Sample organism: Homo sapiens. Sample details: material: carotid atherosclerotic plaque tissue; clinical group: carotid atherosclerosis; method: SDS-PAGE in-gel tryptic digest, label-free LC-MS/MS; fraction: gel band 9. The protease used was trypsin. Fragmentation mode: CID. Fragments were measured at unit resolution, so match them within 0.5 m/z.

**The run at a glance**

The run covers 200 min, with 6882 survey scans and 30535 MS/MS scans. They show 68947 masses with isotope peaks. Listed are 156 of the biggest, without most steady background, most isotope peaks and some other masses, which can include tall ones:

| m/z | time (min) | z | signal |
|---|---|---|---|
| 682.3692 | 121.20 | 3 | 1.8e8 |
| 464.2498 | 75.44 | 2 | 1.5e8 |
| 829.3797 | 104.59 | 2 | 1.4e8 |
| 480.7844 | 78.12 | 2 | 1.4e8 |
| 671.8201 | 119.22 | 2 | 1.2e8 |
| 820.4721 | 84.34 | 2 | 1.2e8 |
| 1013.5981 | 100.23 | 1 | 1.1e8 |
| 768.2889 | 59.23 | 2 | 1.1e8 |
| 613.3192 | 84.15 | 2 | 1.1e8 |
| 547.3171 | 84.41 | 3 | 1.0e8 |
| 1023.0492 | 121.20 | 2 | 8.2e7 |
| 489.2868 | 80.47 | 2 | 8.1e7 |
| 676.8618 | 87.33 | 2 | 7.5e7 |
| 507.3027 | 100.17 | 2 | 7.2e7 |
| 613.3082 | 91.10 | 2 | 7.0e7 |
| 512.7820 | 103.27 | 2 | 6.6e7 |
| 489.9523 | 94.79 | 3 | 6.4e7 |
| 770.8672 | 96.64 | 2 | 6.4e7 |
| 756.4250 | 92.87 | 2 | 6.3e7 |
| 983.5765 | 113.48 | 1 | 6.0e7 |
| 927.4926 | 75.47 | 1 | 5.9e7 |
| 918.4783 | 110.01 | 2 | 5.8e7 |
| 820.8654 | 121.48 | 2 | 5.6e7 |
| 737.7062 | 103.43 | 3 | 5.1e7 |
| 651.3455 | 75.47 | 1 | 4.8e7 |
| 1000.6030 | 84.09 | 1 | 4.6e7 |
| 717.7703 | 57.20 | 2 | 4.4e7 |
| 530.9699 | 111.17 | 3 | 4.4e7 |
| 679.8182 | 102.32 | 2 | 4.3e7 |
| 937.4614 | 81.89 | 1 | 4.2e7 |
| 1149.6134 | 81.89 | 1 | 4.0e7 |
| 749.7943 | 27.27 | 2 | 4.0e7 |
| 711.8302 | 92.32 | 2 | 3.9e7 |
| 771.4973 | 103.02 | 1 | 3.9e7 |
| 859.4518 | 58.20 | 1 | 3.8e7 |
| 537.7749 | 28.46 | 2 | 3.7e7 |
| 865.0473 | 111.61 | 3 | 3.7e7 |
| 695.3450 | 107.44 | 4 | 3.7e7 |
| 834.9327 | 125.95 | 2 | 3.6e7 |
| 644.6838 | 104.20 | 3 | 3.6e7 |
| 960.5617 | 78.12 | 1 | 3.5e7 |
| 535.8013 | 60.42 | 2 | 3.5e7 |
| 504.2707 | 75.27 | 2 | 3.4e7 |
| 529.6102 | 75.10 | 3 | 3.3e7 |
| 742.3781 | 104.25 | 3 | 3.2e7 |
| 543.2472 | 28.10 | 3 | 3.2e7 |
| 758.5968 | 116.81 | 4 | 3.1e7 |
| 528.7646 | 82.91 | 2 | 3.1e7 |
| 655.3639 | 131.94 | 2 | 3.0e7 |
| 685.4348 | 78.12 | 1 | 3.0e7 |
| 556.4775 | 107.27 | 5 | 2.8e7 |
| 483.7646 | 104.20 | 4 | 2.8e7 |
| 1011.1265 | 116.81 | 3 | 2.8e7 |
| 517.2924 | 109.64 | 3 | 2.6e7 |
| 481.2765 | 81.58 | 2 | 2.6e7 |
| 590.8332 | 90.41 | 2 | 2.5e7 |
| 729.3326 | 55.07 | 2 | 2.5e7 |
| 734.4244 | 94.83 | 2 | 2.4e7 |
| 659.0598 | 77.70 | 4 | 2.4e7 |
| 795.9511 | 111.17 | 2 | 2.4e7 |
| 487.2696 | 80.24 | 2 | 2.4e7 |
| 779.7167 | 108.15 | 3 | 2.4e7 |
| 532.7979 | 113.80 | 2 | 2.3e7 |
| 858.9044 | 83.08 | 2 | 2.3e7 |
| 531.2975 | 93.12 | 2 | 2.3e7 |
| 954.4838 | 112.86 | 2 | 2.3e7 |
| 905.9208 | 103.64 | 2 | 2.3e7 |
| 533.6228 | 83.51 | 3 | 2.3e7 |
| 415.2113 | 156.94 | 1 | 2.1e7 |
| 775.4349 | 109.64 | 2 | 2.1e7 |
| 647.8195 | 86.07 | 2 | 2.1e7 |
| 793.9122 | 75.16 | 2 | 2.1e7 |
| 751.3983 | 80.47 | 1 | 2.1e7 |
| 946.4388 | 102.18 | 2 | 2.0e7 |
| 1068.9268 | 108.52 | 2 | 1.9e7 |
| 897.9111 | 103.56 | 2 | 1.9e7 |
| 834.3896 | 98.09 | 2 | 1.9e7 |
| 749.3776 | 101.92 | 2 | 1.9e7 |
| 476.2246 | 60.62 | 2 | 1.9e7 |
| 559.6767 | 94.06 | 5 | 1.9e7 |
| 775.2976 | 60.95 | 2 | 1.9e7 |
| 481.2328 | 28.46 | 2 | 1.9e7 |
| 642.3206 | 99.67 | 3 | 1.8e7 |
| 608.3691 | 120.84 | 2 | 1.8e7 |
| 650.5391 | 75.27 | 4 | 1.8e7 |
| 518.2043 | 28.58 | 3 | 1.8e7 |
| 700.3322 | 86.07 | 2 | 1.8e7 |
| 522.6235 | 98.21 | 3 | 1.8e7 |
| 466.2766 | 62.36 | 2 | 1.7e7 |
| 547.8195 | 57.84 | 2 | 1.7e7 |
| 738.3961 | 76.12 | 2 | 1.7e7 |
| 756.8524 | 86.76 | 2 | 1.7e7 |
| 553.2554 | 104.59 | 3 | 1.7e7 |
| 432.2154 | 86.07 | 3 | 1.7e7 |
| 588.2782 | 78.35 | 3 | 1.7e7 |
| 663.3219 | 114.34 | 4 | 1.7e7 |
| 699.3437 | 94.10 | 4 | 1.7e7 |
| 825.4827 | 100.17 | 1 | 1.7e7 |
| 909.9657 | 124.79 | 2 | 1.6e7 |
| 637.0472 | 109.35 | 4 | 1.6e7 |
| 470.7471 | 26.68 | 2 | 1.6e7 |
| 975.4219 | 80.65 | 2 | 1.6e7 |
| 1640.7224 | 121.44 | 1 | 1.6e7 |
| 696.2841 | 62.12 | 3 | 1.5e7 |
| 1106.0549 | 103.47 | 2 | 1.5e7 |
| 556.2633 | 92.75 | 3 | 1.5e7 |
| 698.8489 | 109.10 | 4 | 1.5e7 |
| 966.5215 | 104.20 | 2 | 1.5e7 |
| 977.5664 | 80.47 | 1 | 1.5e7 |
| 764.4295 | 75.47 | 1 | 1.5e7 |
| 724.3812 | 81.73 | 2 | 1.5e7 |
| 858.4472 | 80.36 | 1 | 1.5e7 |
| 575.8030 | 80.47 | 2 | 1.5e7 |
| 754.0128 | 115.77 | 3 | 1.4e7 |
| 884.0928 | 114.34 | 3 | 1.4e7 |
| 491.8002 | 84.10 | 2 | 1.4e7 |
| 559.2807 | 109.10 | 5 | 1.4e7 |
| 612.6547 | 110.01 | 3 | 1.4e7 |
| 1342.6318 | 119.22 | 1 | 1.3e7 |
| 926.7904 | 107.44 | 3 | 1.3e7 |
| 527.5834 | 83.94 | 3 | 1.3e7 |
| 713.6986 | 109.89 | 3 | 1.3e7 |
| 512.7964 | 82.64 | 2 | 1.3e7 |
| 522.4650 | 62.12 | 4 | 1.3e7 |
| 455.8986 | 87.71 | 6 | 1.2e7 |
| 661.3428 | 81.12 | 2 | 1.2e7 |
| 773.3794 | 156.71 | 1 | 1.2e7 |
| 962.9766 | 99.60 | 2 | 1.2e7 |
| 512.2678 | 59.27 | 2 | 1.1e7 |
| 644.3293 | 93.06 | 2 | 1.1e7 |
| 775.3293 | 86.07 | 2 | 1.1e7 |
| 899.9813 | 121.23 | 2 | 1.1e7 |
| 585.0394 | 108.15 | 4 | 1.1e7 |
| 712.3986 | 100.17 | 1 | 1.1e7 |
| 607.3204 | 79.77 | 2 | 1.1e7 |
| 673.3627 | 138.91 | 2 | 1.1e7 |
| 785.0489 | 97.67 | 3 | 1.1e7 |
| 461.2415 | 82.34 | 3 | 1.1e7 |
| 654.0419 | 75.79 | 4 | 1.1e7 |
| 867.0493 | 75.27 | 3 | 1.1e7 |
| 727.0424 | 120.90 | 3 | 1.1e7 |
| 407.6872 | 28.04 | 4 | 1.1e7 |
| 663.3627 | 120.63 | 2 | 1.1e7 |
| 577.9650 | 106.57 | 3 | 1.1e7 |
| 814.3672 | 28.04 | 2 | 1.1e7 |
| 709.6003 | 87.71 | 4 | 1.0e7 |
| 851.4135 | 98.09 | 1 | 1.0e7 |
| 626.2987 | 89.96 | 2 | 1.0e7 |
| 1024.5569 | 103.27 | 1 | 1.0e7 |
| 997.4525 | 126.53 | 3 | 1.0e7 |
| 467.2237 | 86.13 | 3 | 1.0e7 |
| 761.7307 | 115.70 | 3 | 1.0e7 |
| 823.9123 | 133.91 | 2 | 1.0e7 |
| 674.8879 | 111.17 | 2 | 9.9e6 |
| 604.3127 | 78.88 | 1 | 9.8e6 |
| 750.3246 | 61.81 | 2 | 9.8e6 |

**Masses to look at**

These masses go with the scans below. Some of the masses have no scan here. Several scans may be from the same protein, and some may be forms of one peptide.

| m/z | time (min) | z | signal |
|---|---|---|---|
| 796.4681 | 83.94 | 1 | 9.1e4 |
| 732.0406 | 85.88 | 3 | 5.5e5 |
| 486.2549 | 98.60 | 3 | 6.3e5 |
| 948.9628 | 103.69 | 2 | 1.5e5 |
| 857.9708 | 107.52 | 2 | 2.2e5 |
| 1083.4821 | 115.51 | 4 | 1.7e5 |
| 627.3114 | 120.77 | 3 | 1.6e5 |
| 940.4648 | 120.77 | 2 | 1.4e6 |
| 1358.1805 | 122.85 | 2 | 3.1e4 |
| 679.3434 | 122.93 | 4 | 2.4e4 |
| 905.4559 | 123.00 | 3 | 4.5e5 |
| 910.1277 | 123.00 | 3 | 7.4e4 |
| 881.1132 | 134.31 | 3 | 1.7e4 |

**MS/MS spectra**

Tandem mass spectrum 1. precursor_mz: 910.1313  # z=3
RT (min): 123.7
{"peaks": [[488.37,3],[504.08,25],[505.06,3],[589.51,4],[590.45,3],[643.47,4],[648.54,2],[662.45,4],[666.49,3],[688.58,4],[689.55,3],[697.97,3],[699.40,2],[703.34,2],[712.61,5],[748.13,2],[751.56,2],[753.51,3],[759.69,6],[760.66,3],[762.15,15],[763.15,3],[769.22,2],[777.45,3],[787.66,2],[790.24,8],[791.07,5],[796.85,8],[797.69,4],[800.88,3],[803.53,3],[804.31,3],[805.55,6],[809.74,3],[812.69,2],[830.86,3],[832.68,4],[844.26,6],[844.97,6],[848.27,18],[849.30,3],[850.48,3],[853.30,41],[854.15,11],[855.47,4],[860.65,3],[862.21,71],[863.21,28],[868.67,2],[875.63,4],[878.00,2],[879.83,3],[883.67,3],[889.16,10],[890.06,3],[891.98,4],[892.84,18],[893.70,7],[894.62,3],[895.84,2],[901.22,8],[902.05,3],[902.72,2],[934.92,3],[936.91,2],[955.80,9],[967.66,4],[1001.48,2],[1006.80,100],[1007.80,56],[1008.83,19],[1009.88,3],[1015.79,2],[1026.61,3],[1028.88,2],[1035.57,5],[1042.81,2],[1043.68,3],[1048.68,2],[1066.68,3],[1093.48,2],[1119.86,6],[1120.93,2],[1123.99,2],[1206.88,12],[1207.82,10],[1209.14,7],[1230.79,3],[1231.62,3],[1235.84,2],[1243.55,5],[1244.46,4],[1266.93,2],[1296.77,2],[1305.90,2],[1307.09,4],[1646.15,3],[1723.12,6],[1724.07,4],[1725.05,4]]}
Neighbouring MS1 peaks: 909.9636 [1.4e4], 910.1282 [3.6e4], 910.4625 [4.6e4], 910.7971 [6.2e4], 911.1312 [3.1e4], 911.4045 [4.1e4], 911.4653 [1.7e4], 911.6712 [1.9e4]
Top hit: GKC[Propionamide]EEAGEC[Carbamidomethyl]PYQVSLPPLTIQLPK 70%
Protein: Fibroleukin (FGL2, Q14314), if the peptide is right
Annotation: 504.08 [y9++] | 712.61 [b12++] | 762.15 [b13++] | 790.24 [y14-H2O++] | 805.55 [b14++] | 812.69 [y7] | 853.30 [b15-H2O++] | 862.21 [b15++] | 875.63 [b8] | 892.84 [y8-NH3] | 893.70 [y8-NH3 M+1] | 1006.80 [y9] | 1007.80 [y9 M+1] | 1015.79 [b18++] | 1035.57 [b9] | 1119.86 [y10] | 1120.93 [y10 M+1] | 1206.88 [y11] | 1207.82 [y11 M+1] | 1305.90 [y12]

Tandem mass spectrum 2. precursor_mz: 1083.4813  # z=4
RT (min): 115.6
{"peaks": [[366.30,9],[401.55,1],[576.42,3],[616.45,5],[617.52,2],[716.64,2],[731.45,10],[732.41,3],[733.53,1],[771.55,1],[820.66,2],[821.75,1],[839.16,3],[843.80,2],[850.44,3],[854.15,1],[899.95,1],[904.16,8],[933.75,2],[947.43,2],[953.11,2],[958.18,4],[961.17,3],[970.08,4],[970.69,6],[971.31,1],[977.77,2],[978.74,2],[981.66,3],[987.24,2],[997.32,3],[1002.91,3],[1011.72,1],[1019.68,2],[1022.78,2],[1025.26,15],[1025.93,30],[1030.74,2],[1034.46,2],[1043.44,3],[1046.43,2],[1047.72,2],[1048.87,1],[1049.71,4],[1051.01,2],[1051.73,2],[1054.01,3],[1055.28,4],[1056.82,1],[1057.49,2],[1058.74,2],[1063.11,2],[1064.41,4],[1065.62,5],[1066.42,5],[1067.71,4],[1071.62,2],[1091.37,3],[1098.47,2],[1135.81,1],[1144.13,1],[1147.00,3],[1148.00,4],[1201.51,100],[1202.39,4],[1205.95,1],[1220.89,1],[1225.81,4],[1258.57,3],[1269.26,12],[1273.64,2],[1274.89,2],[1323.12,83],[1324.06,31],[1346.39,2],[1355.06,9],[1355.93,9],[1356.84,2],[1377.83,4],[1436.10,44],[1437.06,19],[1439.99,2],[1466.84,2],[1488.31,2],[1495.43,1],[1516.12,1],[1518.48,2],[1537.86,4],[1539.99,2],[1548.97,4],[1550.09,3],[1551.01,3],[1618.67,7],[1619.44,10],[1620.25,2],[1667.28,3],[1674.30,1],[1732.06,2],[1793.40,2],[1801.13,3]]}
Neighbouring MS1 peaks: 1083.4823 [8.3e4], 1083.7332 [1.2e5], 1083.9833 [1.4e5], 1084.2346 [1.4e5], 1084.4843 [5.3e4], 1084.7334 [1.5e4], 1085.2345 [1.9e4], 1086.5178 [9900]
Top hit: MQVDQEEPHVEEQQQQTPAENKAESEEMETSQAGSKDK selected as M+1 35%
Protein: Heat shock 70 kDa protein 4 (HSPA4, P34932), if the peptide is right
Annotation: 366.30 [b6++] | 731.45 [b6] | 732.41 [b6 M+1] | 1049.71 [y19++] | 1618.67 [y29++]

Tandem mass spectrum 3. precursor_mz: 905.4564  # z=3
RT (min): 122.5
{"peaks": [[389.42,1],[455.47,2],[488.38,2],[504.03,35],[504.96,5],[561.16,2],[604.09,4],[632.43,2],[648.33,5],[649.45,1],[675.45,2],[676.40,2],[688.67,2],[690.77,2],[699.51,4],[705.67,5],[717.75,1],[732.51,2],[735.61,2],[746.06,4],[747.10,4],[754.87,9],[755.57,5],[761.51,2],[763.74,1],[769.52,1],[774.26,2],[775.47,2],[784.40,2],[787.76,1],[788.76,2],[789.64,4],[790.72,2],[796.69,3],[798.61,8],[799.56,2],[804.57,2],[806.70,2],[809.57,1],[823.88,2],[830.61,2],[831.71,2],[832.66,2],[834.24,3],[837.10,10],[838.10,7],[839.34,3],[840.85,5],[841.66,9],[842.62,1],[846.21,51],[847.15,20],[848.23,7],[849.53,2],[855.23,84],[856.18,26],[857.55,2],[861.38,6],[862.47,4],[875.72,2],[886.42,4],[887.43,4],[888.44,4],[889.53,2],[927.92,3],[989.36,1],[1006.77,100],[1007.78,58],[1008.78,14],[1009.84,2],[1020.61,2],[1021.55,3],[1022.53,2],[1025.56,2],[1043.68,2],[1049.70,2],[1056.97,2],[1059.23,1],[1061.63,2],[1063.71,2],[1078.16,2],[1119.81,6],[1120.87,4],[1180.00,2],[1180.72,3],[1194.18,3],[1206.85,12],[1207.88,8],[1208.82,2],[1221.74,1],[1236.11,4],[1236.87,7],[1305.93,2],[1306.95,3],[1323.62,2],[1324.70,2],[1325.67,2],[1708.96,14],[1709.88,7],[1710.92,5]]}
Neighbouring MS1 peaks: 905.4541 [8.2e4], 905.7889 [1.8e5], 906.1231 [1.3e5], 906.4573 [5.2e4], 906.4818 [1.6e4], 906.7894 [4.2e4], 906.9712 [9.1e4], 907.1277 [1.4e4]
Top hit: GKC[Carbamidomethyl]EEAGEC[Carbamidomethyl]PYQVSLPPLTIQLPK 99%
Protein: Fibroleukin (FGL2, Q14314)
Annotation: 455.47 [y8++] | 504.03 [y9++] | 675.45 [b6] | 699.51 [y6] | 754.87 [b13++] | 798.61 [b14++] | 846.21 [b15-H2O++] | 855.23 [b15++] | 861.38 [b8] | 862.47 [b8 M+1] | 927.92 [y16++] | 1006.77 [y9] | 1007.78 [y9 M+1] | 1021.55 [b9] | 1022.53 [b9 M+1] | 1119.81 [y10] | 1206.85 [y11] | 1207.88 [y11 M+1] | 1236.11 [b22++] | 1305.93 [y12] | 1708.96 [b15] | 1709.88 [b15 M+1]

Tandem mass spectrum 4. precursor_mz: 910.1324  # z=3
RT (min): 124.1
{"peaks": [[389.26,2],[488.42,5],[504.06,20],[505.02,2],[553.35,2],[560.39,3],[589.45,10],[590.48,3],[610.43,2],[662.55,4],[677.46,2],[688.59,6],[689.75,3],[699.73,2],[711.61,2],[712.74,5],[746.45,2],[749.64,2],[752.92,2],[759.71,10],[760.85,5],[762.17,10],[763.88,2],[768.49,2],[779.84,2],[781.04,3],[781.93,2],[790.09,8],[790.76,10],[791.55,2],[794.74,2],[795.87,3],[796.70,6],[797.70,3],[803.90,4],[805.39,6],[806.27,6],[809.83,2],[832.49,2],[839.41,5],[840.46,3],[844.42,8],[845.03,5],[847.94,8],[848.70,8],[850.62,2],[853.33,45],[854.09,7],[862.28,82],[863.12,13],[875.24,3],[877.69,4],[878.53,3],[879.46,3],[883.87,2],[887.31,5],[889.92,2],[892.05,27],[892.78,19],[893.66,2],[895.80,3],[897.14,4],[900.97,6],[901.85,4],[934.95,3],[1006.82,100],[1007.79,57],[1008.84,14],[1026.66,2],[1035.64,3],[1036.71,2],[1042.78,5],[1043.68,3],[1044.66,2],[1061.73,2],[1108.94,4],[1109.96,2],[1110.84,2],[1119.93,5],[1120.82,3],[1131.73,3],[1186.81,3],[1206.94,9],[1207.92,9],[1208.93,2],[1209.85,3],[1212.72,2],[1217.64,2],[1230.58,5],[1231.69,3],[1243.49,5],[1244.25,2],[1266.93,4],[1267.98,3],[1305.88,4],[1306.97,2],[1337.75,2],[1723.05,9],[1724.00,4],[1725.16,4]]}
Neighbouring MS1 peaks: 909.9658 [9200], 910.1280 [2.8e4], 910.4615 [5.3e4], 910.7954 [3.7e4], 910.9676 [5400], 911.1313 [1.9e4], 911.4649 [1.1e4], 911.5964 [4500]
Compared with scan 3, the neutral mass is about 14.03 Da heavier. Recurring here: scan 3's y9, y9++, y10, y11 and y12. Moved by the same mass, divided by the ion's charge: that scan's b9 to 1035.64, b13++ to 762.17, b15 to 1723.05, b15++ to 862.28, b22++ to 1243.49.
Top hit: GKC[Propionamide]EEAGEC[Carbamidomethyl]PYQVSLPPLTIQLPK 70%
Protein: Fibroleukin (FGL2, Q14314), if the peptide is right
Annotation: 504.06 [y9++] | 746.45 [b7] | 762.17 [b13++] | 790.09 [y14-H2O++] | 794.74 [y7-H2O] | 847.94 [y15++] | 853.33 [b15-H2O++] | 862.28 [b15++] | 892.78 [y8-NH3] | 893.66 [y8-NH3 M+1] | 1006.82 [y9] | 1007.79 [y9 M+1] | 1035.64 [b9] | 1119.93 [y10] | 1186.81 [b21++] | 1206.94 [y11] | 1243.49 [b22++] | 1305.88 [y12] | 1306.97 [y12 M+1] | 1723.05 [b15] | 1724.00 [b15 M+1]

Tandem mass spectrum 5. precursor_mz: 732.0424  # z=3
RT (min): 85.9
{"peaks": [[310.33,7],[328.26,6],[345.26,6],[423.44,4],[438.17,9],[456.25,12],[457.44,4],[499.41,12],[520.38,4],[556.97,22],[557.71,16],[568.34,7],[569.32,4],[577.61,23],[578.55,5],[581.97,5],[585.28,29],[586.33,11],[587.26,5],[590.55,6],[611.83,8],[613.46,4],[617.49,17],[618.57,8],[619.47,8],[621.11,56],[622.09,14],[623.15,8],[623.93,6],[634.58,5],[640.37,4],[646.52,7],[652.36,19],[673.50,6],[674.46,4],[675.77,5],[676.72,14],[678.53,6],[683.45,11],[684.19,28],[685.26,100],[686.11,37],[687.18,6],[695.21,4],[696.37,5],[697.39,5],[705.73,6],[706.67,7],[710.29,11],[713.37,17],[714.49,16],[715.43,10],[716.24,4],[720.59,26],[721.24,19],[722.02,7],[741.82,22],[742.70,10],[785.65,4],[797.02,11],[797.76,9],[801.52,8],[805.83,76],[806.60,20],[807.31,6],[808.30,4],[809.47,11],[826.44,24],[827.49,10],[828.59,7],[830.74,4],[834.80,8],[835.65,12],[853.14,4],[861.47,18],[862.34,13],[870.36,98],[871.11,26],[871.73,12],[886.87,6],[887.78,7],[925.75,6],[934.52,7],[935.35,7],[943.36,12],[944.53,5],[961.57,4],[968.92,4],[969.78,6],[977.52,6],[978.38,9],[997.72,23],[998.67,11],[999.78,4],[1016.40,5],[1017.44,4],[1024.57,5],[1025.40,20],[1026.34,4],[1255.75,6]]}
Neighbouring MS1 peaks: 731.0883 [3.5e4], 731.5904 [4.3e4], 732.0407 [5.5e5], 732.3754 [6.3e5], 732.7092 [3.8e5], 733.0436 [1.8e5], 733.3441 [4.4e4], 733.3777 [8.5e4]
Top hit: C[Pyro-carbamidomethyl]PSQEQIQSRPVQHLIYK 90%
Protein: Fibroleukin (FGL2, Q14314)
Annotation: 310.33 [y2] | 328.26 [b3] | 423.44 [y3] | 438.17 [b4-H2O] | 456.25 [b4] | 457.44 [b4 M+1] | 499.41 [y8++] | 577.61 [y9++] | 585.28 [b5] | 586.33 [b5 M+1] | 621.11 [y10++] | 652.36 [y16+++] | 673.50 [y5] | 685.26 [y11++] | 713.37 [b6] | 741.82 [y12++] | 801.52 [y6] | 805.83 [y13++] | 809.47 [b7-NH3] | 826.44 [b7] | 827.49 [b7 M+1] | 870.36 [y14++] | 943.36 [b16++] | 997.72 [y8] | 998.67 [y8 M+1]

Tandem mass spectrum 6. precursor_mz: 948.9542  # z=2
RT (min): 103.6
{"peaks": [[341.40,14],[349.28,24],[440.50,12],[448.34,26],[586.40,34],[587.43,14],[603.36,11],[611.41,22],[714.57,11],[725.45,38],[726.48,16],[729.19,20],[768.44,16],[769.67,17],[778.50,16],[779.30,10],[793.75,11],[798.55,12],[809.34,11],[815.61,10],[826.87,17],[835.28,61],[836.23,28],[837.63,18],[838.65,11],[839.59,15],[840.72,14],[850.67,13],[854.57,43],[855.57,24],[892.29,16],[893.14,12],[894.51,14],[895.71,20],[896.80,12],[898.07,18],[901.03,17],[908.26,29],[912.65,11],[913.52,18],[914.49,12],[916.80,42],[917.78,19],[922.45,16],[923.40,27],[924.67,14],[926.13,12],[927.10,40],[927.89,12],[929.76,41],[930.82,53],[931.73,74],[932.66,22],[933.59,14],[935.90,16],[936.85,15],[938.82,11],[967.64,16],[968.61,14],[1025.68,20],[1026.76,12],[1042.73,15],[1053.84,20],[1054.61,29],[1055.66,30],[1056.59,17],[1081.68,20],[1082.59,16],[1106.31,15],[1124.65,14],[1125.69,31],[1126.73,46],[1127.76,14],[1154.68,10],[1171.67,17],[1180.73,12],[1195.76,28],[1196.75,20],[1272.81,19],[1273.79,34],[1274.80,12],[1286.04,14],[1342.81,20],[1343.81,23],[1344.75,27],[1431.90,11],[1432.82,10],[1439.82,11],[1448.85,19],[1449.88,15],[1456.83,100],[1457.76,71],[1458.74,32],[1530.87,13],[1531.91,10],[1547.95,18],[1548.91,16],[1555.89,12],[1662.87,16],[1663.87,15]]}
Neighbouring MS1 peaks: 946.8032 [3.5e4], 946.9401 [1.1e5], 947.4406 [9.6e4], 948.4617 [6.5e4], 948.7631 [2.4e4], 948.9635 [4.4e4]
Top hit: LNLVNM[Oxidation]NN[Deamidated]IENYVDSK 45%; or LNLVNM[Oxidation]NNIEN[Deamidated]YVDSK 35%; or LNLVN[Deamidated]M[Oxidation]NNIENYVDSK 10%; or LNLVNM[Oxidation]N[Deamidated]NIENYVDSK 5%
Protein: Fibroleukin (FGL2, Q14314)
Annotation (top candidate): 341.40 [b3] | 349.28 [y3] | 440.50 [b4] | 448.34 [y4] | 611.41 [y5] | 725.45 [y6] | 726.48 [y6 M+1] | 798.55 [b7-NH3] | 815.61 [b7] | 854.57 [y7] | 855.57 [y7 M+1] | 913.52 [b8-NH3] | 914.49 [b8-NH3 M+1] | 967.64 [y8] | 1025.68 [b9-H2O] | 1026.76 [b9-H2O M+1] | 1082.59 [y9] | 1154.68 [b10-H2O] | 1343.81 [y11] | 1457.76 [y12] | 1458.74 [y12 M+1] | 1530.87 [b13-H2O] | 1531.91 [b13-H2O M+1]

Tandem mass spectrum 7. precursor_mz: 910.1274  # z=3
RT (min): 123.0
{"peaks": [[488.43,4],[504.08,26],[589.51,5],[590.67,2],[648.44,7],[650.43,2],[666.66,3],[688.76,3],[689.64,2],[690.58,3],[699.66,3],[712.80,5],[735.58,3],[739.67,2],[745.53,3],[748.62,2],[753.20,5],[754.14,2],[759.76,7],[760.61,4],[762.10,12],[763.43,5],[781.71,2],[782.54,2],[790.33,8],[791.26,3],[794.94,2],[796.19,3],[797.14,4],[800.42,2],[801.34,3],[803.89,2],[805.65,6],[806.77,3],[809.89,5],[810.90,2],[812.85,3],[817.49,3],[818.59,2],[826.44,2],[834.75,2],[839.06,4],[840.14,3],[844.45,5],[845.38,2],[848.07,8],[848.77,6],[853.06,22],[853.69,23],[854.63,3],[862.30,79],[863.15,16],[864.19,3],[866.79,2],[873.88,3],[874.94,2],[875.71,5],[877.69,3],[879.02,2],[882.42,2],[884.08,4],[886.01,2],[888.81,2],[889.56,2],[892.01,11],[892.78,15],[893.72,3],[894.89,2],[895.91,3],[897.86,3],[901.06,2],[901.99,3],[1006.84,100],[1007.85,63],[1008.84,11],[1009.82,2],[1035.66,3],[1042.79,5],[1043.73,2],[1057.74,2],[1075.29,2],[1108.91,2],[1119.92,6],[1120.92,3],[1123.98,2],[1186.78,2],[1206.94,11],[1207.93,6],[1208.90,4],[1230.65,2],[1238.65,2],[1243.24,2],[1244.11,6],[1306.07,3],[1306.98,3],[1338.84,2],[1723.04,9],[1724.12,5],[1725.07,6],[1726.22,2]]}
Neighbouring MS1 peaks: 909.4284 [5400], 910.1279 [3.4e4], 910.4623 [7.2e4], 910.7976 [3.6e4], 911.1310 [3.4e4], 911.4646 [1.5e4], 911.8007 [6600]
Top hit: GKC[Carbamidomethyl]E[Methyl]EAGEC[Carbamidomethyl]PYQVSLPPLTIQLPK 35%; or GKC[Carbamidomethyl]EE[Methyl]AGEC[Carbamidomethyl]PYQVSLPPLTIQLPK 25%; or GKC[Carbamidomethyl]EEAGE[Methyl]C[Carbamidomethyl]PYQVSLPPLTIQLPK 15%; or GK[Methyl]C[Carbamidomethyl]EEAGEC[Carbamidomethyl]PYQVSLPPLTIQLPK 10%
Protein: Fibroleukin (FGL2, Q14314)
Annotation (top candidate): 504.08 [y9++] | 699.66 [y6] | 762.10 [b13++] | 805.65 [b14++] | 853.06 [b15-H2O++] | 862.30 [b15++] | 892.78 [y8-NH3] | 893.72 [y8-NH3 M+1] | 1006.84 [y9] | 1007.85 [y9 M+1] | 1035.66 [b9] | 1119.92 [y10] | 1186.78 [b21++] | 1206.94 [y11] | 1207.93 [y11 M+1] | 1243.24 [b22++] | 1306.07 [y12] | 1723.04 [b15] | 1724.12 [b15 M+1]

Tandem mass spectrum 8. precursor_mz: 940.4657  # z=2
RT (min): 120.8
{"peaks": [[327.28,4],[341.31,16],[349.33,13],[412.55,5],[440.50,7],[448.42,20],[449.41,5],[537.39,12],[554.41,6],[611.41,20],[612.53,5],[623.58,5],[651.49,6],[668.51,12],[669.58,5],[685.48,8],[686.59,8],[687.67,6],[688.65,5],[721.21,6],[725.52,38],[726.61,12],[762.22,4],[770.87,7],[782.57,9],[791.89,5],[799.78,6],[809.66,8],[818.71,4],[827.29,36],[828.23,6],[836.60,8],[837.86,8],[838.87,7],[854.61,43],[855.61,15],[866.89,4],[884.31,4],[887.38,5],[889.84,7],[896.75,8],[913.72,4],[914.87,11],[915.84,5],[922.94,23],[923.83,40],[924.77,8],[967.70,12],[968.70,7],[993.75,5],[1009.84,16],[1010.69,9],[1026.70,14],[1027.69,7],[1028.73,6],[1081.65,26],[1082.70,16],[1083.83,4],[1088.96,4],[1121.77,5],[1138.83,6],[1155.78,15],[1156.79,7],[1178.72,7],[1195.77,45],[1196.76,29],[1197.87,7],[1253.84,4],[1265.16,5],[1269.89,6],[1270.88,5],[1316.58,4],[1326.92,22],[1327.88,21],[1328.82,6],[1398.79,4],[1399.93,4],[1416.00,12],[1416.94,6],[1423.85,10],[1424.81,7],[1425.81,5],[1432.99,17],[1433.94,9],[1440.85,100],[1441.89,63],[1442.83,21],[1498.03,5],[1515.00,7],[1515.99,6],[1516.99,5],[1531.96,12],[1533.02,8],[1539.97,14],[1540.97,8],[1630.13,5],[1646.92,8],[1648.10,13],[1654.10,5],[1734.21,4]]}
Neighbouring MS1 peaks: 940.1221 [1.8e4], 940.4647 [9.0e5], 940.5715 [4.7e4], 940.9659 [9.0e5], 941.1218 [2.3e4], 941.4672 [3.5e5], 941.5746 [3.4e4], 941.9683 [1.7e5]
Top hit: LNLVNMNNIENYVDSK 99%
Protein: Fibroleukin (FGL2, Q14314)
Annotation: 341.31 [b3] | 349.33 [y3] | 412.55 [a4] | 440.50 [b4] | 448.42 [y4] | 449.41 [y4 M+1] | 537.39 [b5-NH3] | 554.41 [b5] | 611.41 [y5] | 612.53 [y5 M+1] | 668.51 [b6-NH3] | 669.58 [b6-NH3 M+1] | 685.48 [b6] | 725.52 [y6] | 726.61 [y6 M+1] | 782.57 [b7-NH3] | 827.29 [y14++] | 836.60 [y7-H2O] | 854.61 [y7] | 855.61 [y7 M+1] | 913.72 [b8] | 967.70 [y8] | 968.70 [y8 M+1] | 1026.70 [b9] | 1027.69 [b9 M+1] | 1081.65 [y9] | 1082.70 [y9 M+1] | 1155.78 [b10] | 1156.79 [b10 M+1] | 1178.72 [y10-NH3] | 1195.77 [y10] | 1196.76 [y10 M+1] | 1269.89 [b11] | 1270.88 [b11 M+1] | 1326.92 [y11] | 1327.88 [y11 M+1] | 1423.85 [y12-NH3] | 1424.81 [y12-NH3 M+1] | 1432.99 [b12] | 1433.94 [b12 M+1] | 1440.85 [y12] | 1441.89 [y12 M+1] | 1515.00 [b13-NH3] | 1515.99 [b13-NH3 M+1] | 1531.96 [b13] | 1533.02 [b13 M+1] | 1539.97 [y13] | 1540.97 [y13 M+1] | 1646.92 [b14]

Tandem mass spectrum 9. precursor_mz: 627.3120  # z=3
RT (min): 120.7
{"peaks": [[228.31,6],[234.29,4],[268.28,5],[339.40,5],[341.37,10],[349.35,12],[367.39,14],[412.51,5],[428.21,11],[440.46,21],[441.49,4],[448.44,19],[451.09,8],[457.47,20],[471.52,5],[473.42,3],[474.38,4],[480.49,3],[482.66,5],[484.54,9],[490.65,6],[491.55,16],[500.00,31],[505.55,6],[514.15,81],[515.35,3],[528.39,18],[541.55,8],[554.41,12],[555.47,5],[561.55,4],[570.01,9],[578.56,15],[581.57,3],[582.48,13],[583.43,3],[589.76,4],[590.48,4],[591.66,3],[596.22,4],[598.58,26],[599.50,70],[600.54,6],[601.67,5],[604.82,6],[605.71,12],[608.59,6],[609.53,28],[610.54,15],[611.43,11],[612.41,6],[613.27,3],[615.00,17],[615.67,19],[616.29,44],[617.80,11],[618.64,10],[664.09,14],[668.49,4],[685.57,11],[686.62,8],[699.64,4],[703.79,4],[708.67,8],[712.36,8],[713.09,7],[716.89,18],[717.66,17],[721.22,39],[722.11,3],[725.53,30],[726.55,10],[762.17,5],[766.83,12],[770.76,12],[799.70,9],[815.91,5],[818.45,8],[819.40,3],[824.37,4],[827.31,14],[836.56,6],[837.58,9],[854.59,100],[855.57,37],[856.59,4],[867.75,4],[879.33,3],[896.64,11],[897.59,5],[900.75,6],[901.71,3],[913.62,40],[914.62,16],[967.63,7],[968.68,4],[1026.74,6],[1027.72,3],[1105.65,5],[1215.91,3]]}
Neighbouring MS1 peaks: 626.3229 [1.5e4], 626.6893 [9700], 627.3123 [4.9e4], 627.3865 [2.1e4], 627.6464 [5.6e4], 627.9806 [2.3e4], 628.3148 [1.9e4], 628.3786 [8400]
Same neutral mass as scan 8, in a different charge state and at about the same time. Recurring here: that scan's b9, y3, y4, y5, y6, y7, y8 and y14++.
Top hit: LNLVNMNNIENYVDSK 99%
Protein: Fibroleukin (FGL2, Q14314)
Annotation: 228.31 [b2] | 234.29 [y2] | 341.37 [b3] | 349.35 [y3] | 440.46 [b4] | 441.49 [b4 M+1] | 448.44 [y4] | 457.47 [b8++] | 484.54 [y8++] | 514.15 [b9++] | 541.55 [y9++] | 554.41 [b5] | 555.47 [b5 M+1] | 578.56 [b10++] | 598.58 [y10++] | 611.43 [y5] | 664.09 [y11++] | 668.49 [b6-NH3] | 685.57 [b6] | 716.89 [b12++] | 721.22 [y12++] | 725.53 [y6] | 726.55 [y6 M+1] | 766.83 [b13++] | 770.76 [y13++] | 799.70 [b7] | 827.31 [y14++] | 836.56 [y7-H2O] | 854.59 [y7] | 855.57 [y7 M+1] | 913.62 [b8] | 914.62 [b8 M+1] | 967.63 [y8] | 968.68 [y8 M+1] | 1026.74 [b9] | 1027.72 [b9 M+1]

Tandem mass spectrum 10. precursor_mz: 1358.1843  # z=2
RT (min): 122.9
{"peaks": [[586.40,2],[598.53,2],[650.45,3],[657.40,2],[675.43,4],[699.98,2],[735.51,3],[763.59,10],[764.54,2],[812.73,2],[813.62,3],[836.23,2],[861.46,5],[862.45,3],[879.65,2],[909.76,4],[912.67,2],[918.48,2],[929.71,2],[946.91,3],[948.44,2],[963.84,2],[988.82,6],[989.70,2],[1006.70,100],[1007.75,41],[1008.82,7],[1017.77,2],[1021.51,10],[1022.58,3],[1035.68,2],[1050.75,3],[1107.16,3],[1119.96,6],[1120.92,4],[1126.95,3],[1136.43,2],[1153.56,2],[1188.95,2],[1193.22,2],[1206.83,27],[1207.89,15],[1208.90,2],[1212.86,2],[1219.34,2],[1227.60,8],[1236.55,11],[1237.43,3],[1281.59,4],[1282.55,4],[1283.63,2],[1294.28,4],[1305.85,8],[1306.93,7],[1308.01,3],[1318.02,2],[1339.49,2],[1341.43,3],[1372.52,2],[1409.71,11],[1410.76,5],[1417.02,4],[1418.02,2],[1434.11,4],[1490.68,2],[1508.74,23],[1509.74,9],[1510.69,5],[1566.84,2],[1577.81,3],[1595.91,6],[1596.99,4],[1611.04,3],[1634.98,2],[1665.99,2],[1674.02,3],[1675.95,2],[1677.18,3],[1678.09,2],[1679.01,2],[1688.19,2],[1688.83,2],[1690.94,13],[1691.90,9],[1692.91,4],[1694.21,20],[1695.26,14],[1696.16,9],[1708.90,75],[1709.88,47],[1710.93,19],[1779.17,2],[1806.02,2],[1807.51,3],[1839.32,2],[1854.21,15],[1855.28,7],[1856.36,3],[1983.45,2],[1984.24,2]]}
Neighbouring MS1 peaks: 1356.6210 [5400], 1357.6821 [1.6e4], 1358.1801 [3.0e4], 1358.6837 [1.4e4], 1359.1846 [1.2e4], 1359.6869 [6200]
Top hit: GKC[Carbamidomethyl]EEAGEC[Carbamidomethyl]PYQVSLPPLTIQLPK selected as M+1 99%
Protein: Fibroleukin (FGL2, Q14314)
Annotation: 586.40 [b5-H2O] | 598.53 [y5] | 657.40 [b6-H2O] | 675.43 [b6] | 861.46 [b8] | 862.45 [b8 M+1] | 909.76 [y8] | 988.82 [y9-H2O] | 1006.70 [y9] | 1007.75 [y9 M+1] | 1021.51 [b9] | 1022.58 [b9 M+1] | 1119.96 [y10] | 1120.92 [y10 M+1] | 1206.83 [y11] | 1207.89 [y11 M+1] | 1236.55 [b22++] | 1281.59 [b11] | 1282.55 [b11 M+1] | 1305.85 [y12] | 1306.93 [y12 M+1] | 1409.71 [b12] | 1410.76 [b12 M+1] | 1417.02 [y13-NH3] | 1418.02 [y13-NH3 M+1] | 1434.11 [y13] | 1508.74 [b13] | 1509.74 [b13 M+1] | 1577.81 [b14-H2O] | 1595.91 [b14] | 1677.18 [y15-NH3] | 1678.09 [y15-NH3 M+1] | 1690.94 [b15-H2O] | 1691.90 [b15-H2O M+1] | 1694.21 [y15] | 1695.26 [y15 M+1] | 1708.90 [b15] | 1709.88 [b15 M+1] | 1854.21 [y16] | 1855.28 [y16 M+1]

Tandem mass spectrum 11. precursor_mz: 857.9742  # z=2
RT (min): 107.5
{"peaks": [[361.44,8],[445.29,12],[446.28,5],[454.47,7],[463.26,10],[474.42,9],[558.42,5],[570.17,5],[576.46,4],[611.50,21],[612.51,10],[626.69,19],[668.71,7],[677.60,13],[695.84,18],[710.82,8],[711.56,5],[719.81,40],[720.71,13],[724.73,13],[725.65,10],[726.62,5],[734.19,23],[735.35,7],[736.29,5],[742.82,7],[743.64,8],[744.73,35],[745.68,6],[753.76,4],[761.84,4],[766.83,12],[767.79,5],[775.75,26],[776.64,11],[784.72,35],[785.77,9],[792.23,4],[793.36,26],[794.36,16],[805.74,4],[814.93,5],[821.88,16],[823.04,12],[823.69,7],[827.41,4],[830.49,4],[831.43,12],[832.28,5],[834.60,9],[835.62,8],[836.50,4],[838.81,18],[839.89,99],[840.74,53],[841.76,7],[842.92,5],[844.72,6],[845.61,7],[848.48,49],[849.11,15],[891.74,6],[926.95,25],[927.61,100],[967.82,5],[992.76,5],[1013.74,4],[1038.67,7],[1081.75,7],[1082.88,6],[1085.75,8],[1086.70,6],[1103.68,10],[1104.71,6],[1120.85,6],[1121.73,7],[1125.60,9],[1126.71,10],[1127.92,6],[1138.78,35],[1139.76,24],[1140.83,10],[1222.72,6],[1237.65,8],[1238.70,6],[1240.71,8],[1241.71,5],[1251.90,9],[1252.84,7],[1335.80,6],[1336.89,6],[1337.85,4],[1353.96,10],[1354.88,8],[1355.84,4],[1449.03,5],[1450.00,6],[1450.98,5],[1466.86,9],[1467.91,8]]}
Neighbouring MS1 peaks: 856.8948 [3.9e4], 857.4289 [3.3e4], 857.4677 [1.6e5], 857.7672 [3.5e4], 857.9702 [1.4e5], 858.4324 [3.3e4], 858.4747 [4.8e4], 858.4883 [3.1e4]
Top hit: EFWLGNDKIHLLTK selected as M+1 99%
Protein: Fibroleukin (FGL2, Q14314)
Annotation: 361.44 [y3] | 445.29 [b3-H2O] | 463.26 [b3] | 474.42 [y4] | 558.42 [b4-H2O] | 576.46 [b4] | 611.50 [y5] | 612.51 [y5 M+1] | 626.69 [y11++] | 677.60 [b11++] | 719.81 [y12++] | 724.73 [y6] | 734.19 [b12++] | 784.72 [b13++] | 793.36 [y13++] | 834.60 [y7-H2O or a7] | 848.48 [p-H2O++] | 967.82 [y8] | 1081.75 [y9] | 1082.88 [y9 M+1] | 1085.75 [b9-H2O] | 1103.68 [b9] | 1104.71 [b9 M+1] | 1120.85 [y10-H2O] | 1121.73 [y10-NH3] | 1138.78 [y10] | 1139.76 [y10 M+1] | 1222.72 [b10-H2O] | 1240.71 [b10] | 1241.71 [b10 M+1] | 1251.90 [y11] | 1252.84 [y11 M+1] | 1335.80 [b11-H2O] | 1353.96 [b11] | 1354.88 [b11 M+1] | 1450.00 [b12-NH3] | 1450.98 [b12-NH3 M+1] | 1466.86 [b12] | 1467.91 [b12 M+1]

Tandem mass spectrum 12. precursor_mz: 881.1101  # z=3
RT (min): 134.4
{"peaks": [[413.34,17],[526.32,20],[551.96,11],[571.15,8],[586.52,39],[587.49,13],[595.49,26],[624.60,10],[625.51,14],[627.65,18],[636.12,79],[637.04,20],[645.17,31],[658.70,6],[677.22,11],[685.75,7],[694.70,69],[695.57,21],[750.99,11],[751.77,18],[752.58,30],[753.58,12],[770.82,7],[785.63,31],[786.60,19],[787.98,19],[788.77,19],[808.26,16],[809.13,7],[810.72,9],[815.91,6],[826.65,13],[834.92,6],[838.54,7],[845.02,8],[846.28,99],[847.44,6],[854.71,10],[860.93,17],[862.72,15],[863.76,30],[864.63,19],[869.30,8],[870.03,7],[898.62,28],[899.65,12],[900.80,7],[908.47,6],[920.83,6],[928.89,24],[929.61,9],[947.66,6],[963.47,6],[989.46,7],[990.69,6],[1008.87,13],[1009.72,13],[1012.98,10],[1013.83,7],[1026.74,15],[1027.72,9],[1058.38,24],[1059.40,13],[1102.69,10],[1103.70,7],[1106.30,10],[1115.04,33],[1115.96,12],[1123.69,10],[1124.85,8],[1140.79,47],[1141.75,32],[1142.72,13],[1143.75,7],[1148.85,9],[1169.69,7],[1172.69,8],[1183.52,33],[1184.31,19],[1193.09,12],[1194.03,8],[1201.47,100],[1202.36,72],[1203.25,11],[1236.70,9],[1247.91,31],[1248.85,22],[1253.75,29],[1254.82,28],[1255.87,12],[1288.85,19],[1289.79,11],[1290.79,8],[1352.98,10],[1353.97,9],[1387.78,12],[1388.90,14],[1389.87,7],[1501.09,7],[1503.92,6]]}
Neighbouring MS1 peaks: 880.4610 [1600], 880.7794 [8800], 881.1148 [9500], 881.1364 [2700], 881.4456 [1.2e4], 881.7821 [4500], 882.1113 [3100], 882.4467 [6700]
Top hit: IDPN[Deamidated]M[Oxidation]KAGATSEGVLANFFNSLLSK 25%; or IDPNM[Oxidation]KAGATSEGVLAN[Deamidated]FFNSLLSK 15%; or IDPNM[Oxidation]KAGATSEGVLANFFN[Deamidated]SLLSK 5%
Protein: Cytoplasmic dynein 1 light intermediate chain 1 (DYNC1LI1, Q9Y6G9), if the peptide is right
Annotation (top candidate): 627.65 [y11++] | 645.17 [b13++] | 677.22 [y12++] | 694.70 [b14++] | 751.77 [b15++] | 808.26 [y7] | 809.13 [y7 M+1] | 834.92 [b17-H2O++] | 908.47 [b18-H2O++] | 963.47 [y19++] | 1140.79 [y10] | 1141.75 [y10 M+1] | 1236.70 [y11-NH3] | 1247.91 [b24++] | 1253.75 [y11] | 1254.82 [y11 M+1]

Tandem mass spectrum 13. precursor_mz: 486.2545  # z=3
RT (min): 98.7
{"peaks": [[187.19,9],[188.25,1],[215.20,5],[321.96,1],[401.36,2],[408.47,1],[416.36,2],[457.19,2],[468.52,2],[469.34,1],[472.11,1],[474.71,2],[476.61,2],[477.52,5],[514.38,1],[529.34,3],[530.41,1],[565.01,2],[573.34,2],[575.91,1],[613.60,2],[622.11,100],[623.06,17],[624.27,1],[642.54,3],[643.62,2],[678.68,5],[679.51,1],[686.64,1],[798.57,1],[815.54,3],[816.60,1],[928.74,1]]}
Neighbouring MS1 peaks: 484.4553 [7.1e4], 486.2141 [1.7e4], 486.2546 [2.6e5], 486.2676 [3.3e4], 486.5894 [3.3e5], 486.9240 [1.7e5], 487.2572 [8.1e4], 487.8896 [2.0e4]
Top hit: TITRQM[Oxidation]SFDLTK 30%; or TR[Methyl]NQDEGILPSGR 30%; or TRNQD[Methyl]EGILPSGR 5%
Annotation (top candidate): 187.19 [a2] | 215.20 [b2] | 622.11 [y10++] | 678.68 [y11++]

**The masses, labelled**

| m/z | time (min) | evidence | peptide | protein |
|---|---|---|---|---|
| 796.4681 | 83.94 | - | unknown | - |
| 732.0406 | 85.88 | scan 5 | C[Pyro-carbamidomethyl]PSQEQIQSRPVQHLIYK | FGL2 |
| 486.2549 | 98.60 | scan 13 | TITRQM[Oxidation]SFDLTK (only a guess) | - |
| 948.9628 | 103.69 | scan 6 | LNLVNM[Oxidation]NN[Deamidated]IENYVDSK (site uncertain) | FGL2 |
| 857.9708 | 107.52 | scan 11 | EFWLGNDKIHLLTK selected as M+1 | FGL2 |
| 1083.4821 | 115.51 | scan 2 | MQVDQEEPHVEEQQQQTPAENKAESEEMETSQAGSKDK selected as M+1 (only a guess) | HSPA4, if the peptide is right |
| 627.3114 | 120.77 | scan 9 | LNLVNMNNIENYVDSK | FGL2 |
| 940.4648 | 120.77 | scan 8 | LNLVNMNNIENYVDSK | FGL2 |
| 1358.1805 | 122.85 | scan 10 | GKC[Carbamidomethyl]EEAGEC[Carbamidomethyl]PYQVSLPPLTIQLPK selected as M+1 | FGL2 |
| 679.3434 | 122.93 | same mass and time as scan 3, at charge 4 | GKC[Carbamidomethyl]EEAGEC[Carbamidomethyl]PYQVSLPPLTIQLPK | FGL2 |
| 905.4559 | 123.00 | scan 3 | GKC[Carbamidomethyl]EEAGEC[Carbamidomethyl]PYQVSLPPLTIQLPK | FGL2 |
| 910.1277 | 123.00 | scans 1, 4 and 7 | GKC[Propionamide]EEAGEC[Carbamidomethyl]PYQVSLPPLTIQLPK (uncertain) | FGL2, if the peptide is right |
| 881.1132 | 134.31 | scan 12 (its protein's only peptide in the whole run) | IDPN[Deamidated]M[Oxidation]KAGATSEGVLANFFNSLLSK (only a guess) | DYNC1LI1, if the peptide is right (rests on one peptide) |

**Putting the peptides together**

- Scans 3, 5, 6, 7, 8, 9, 10 and 11: 4 peptides of Fibroleukin (FGL2, Q14314). These scans cover residues 47-70, 161-176, 194-211 and 281-294 of its 439 residues. Scans 1 and 4 may belong here too.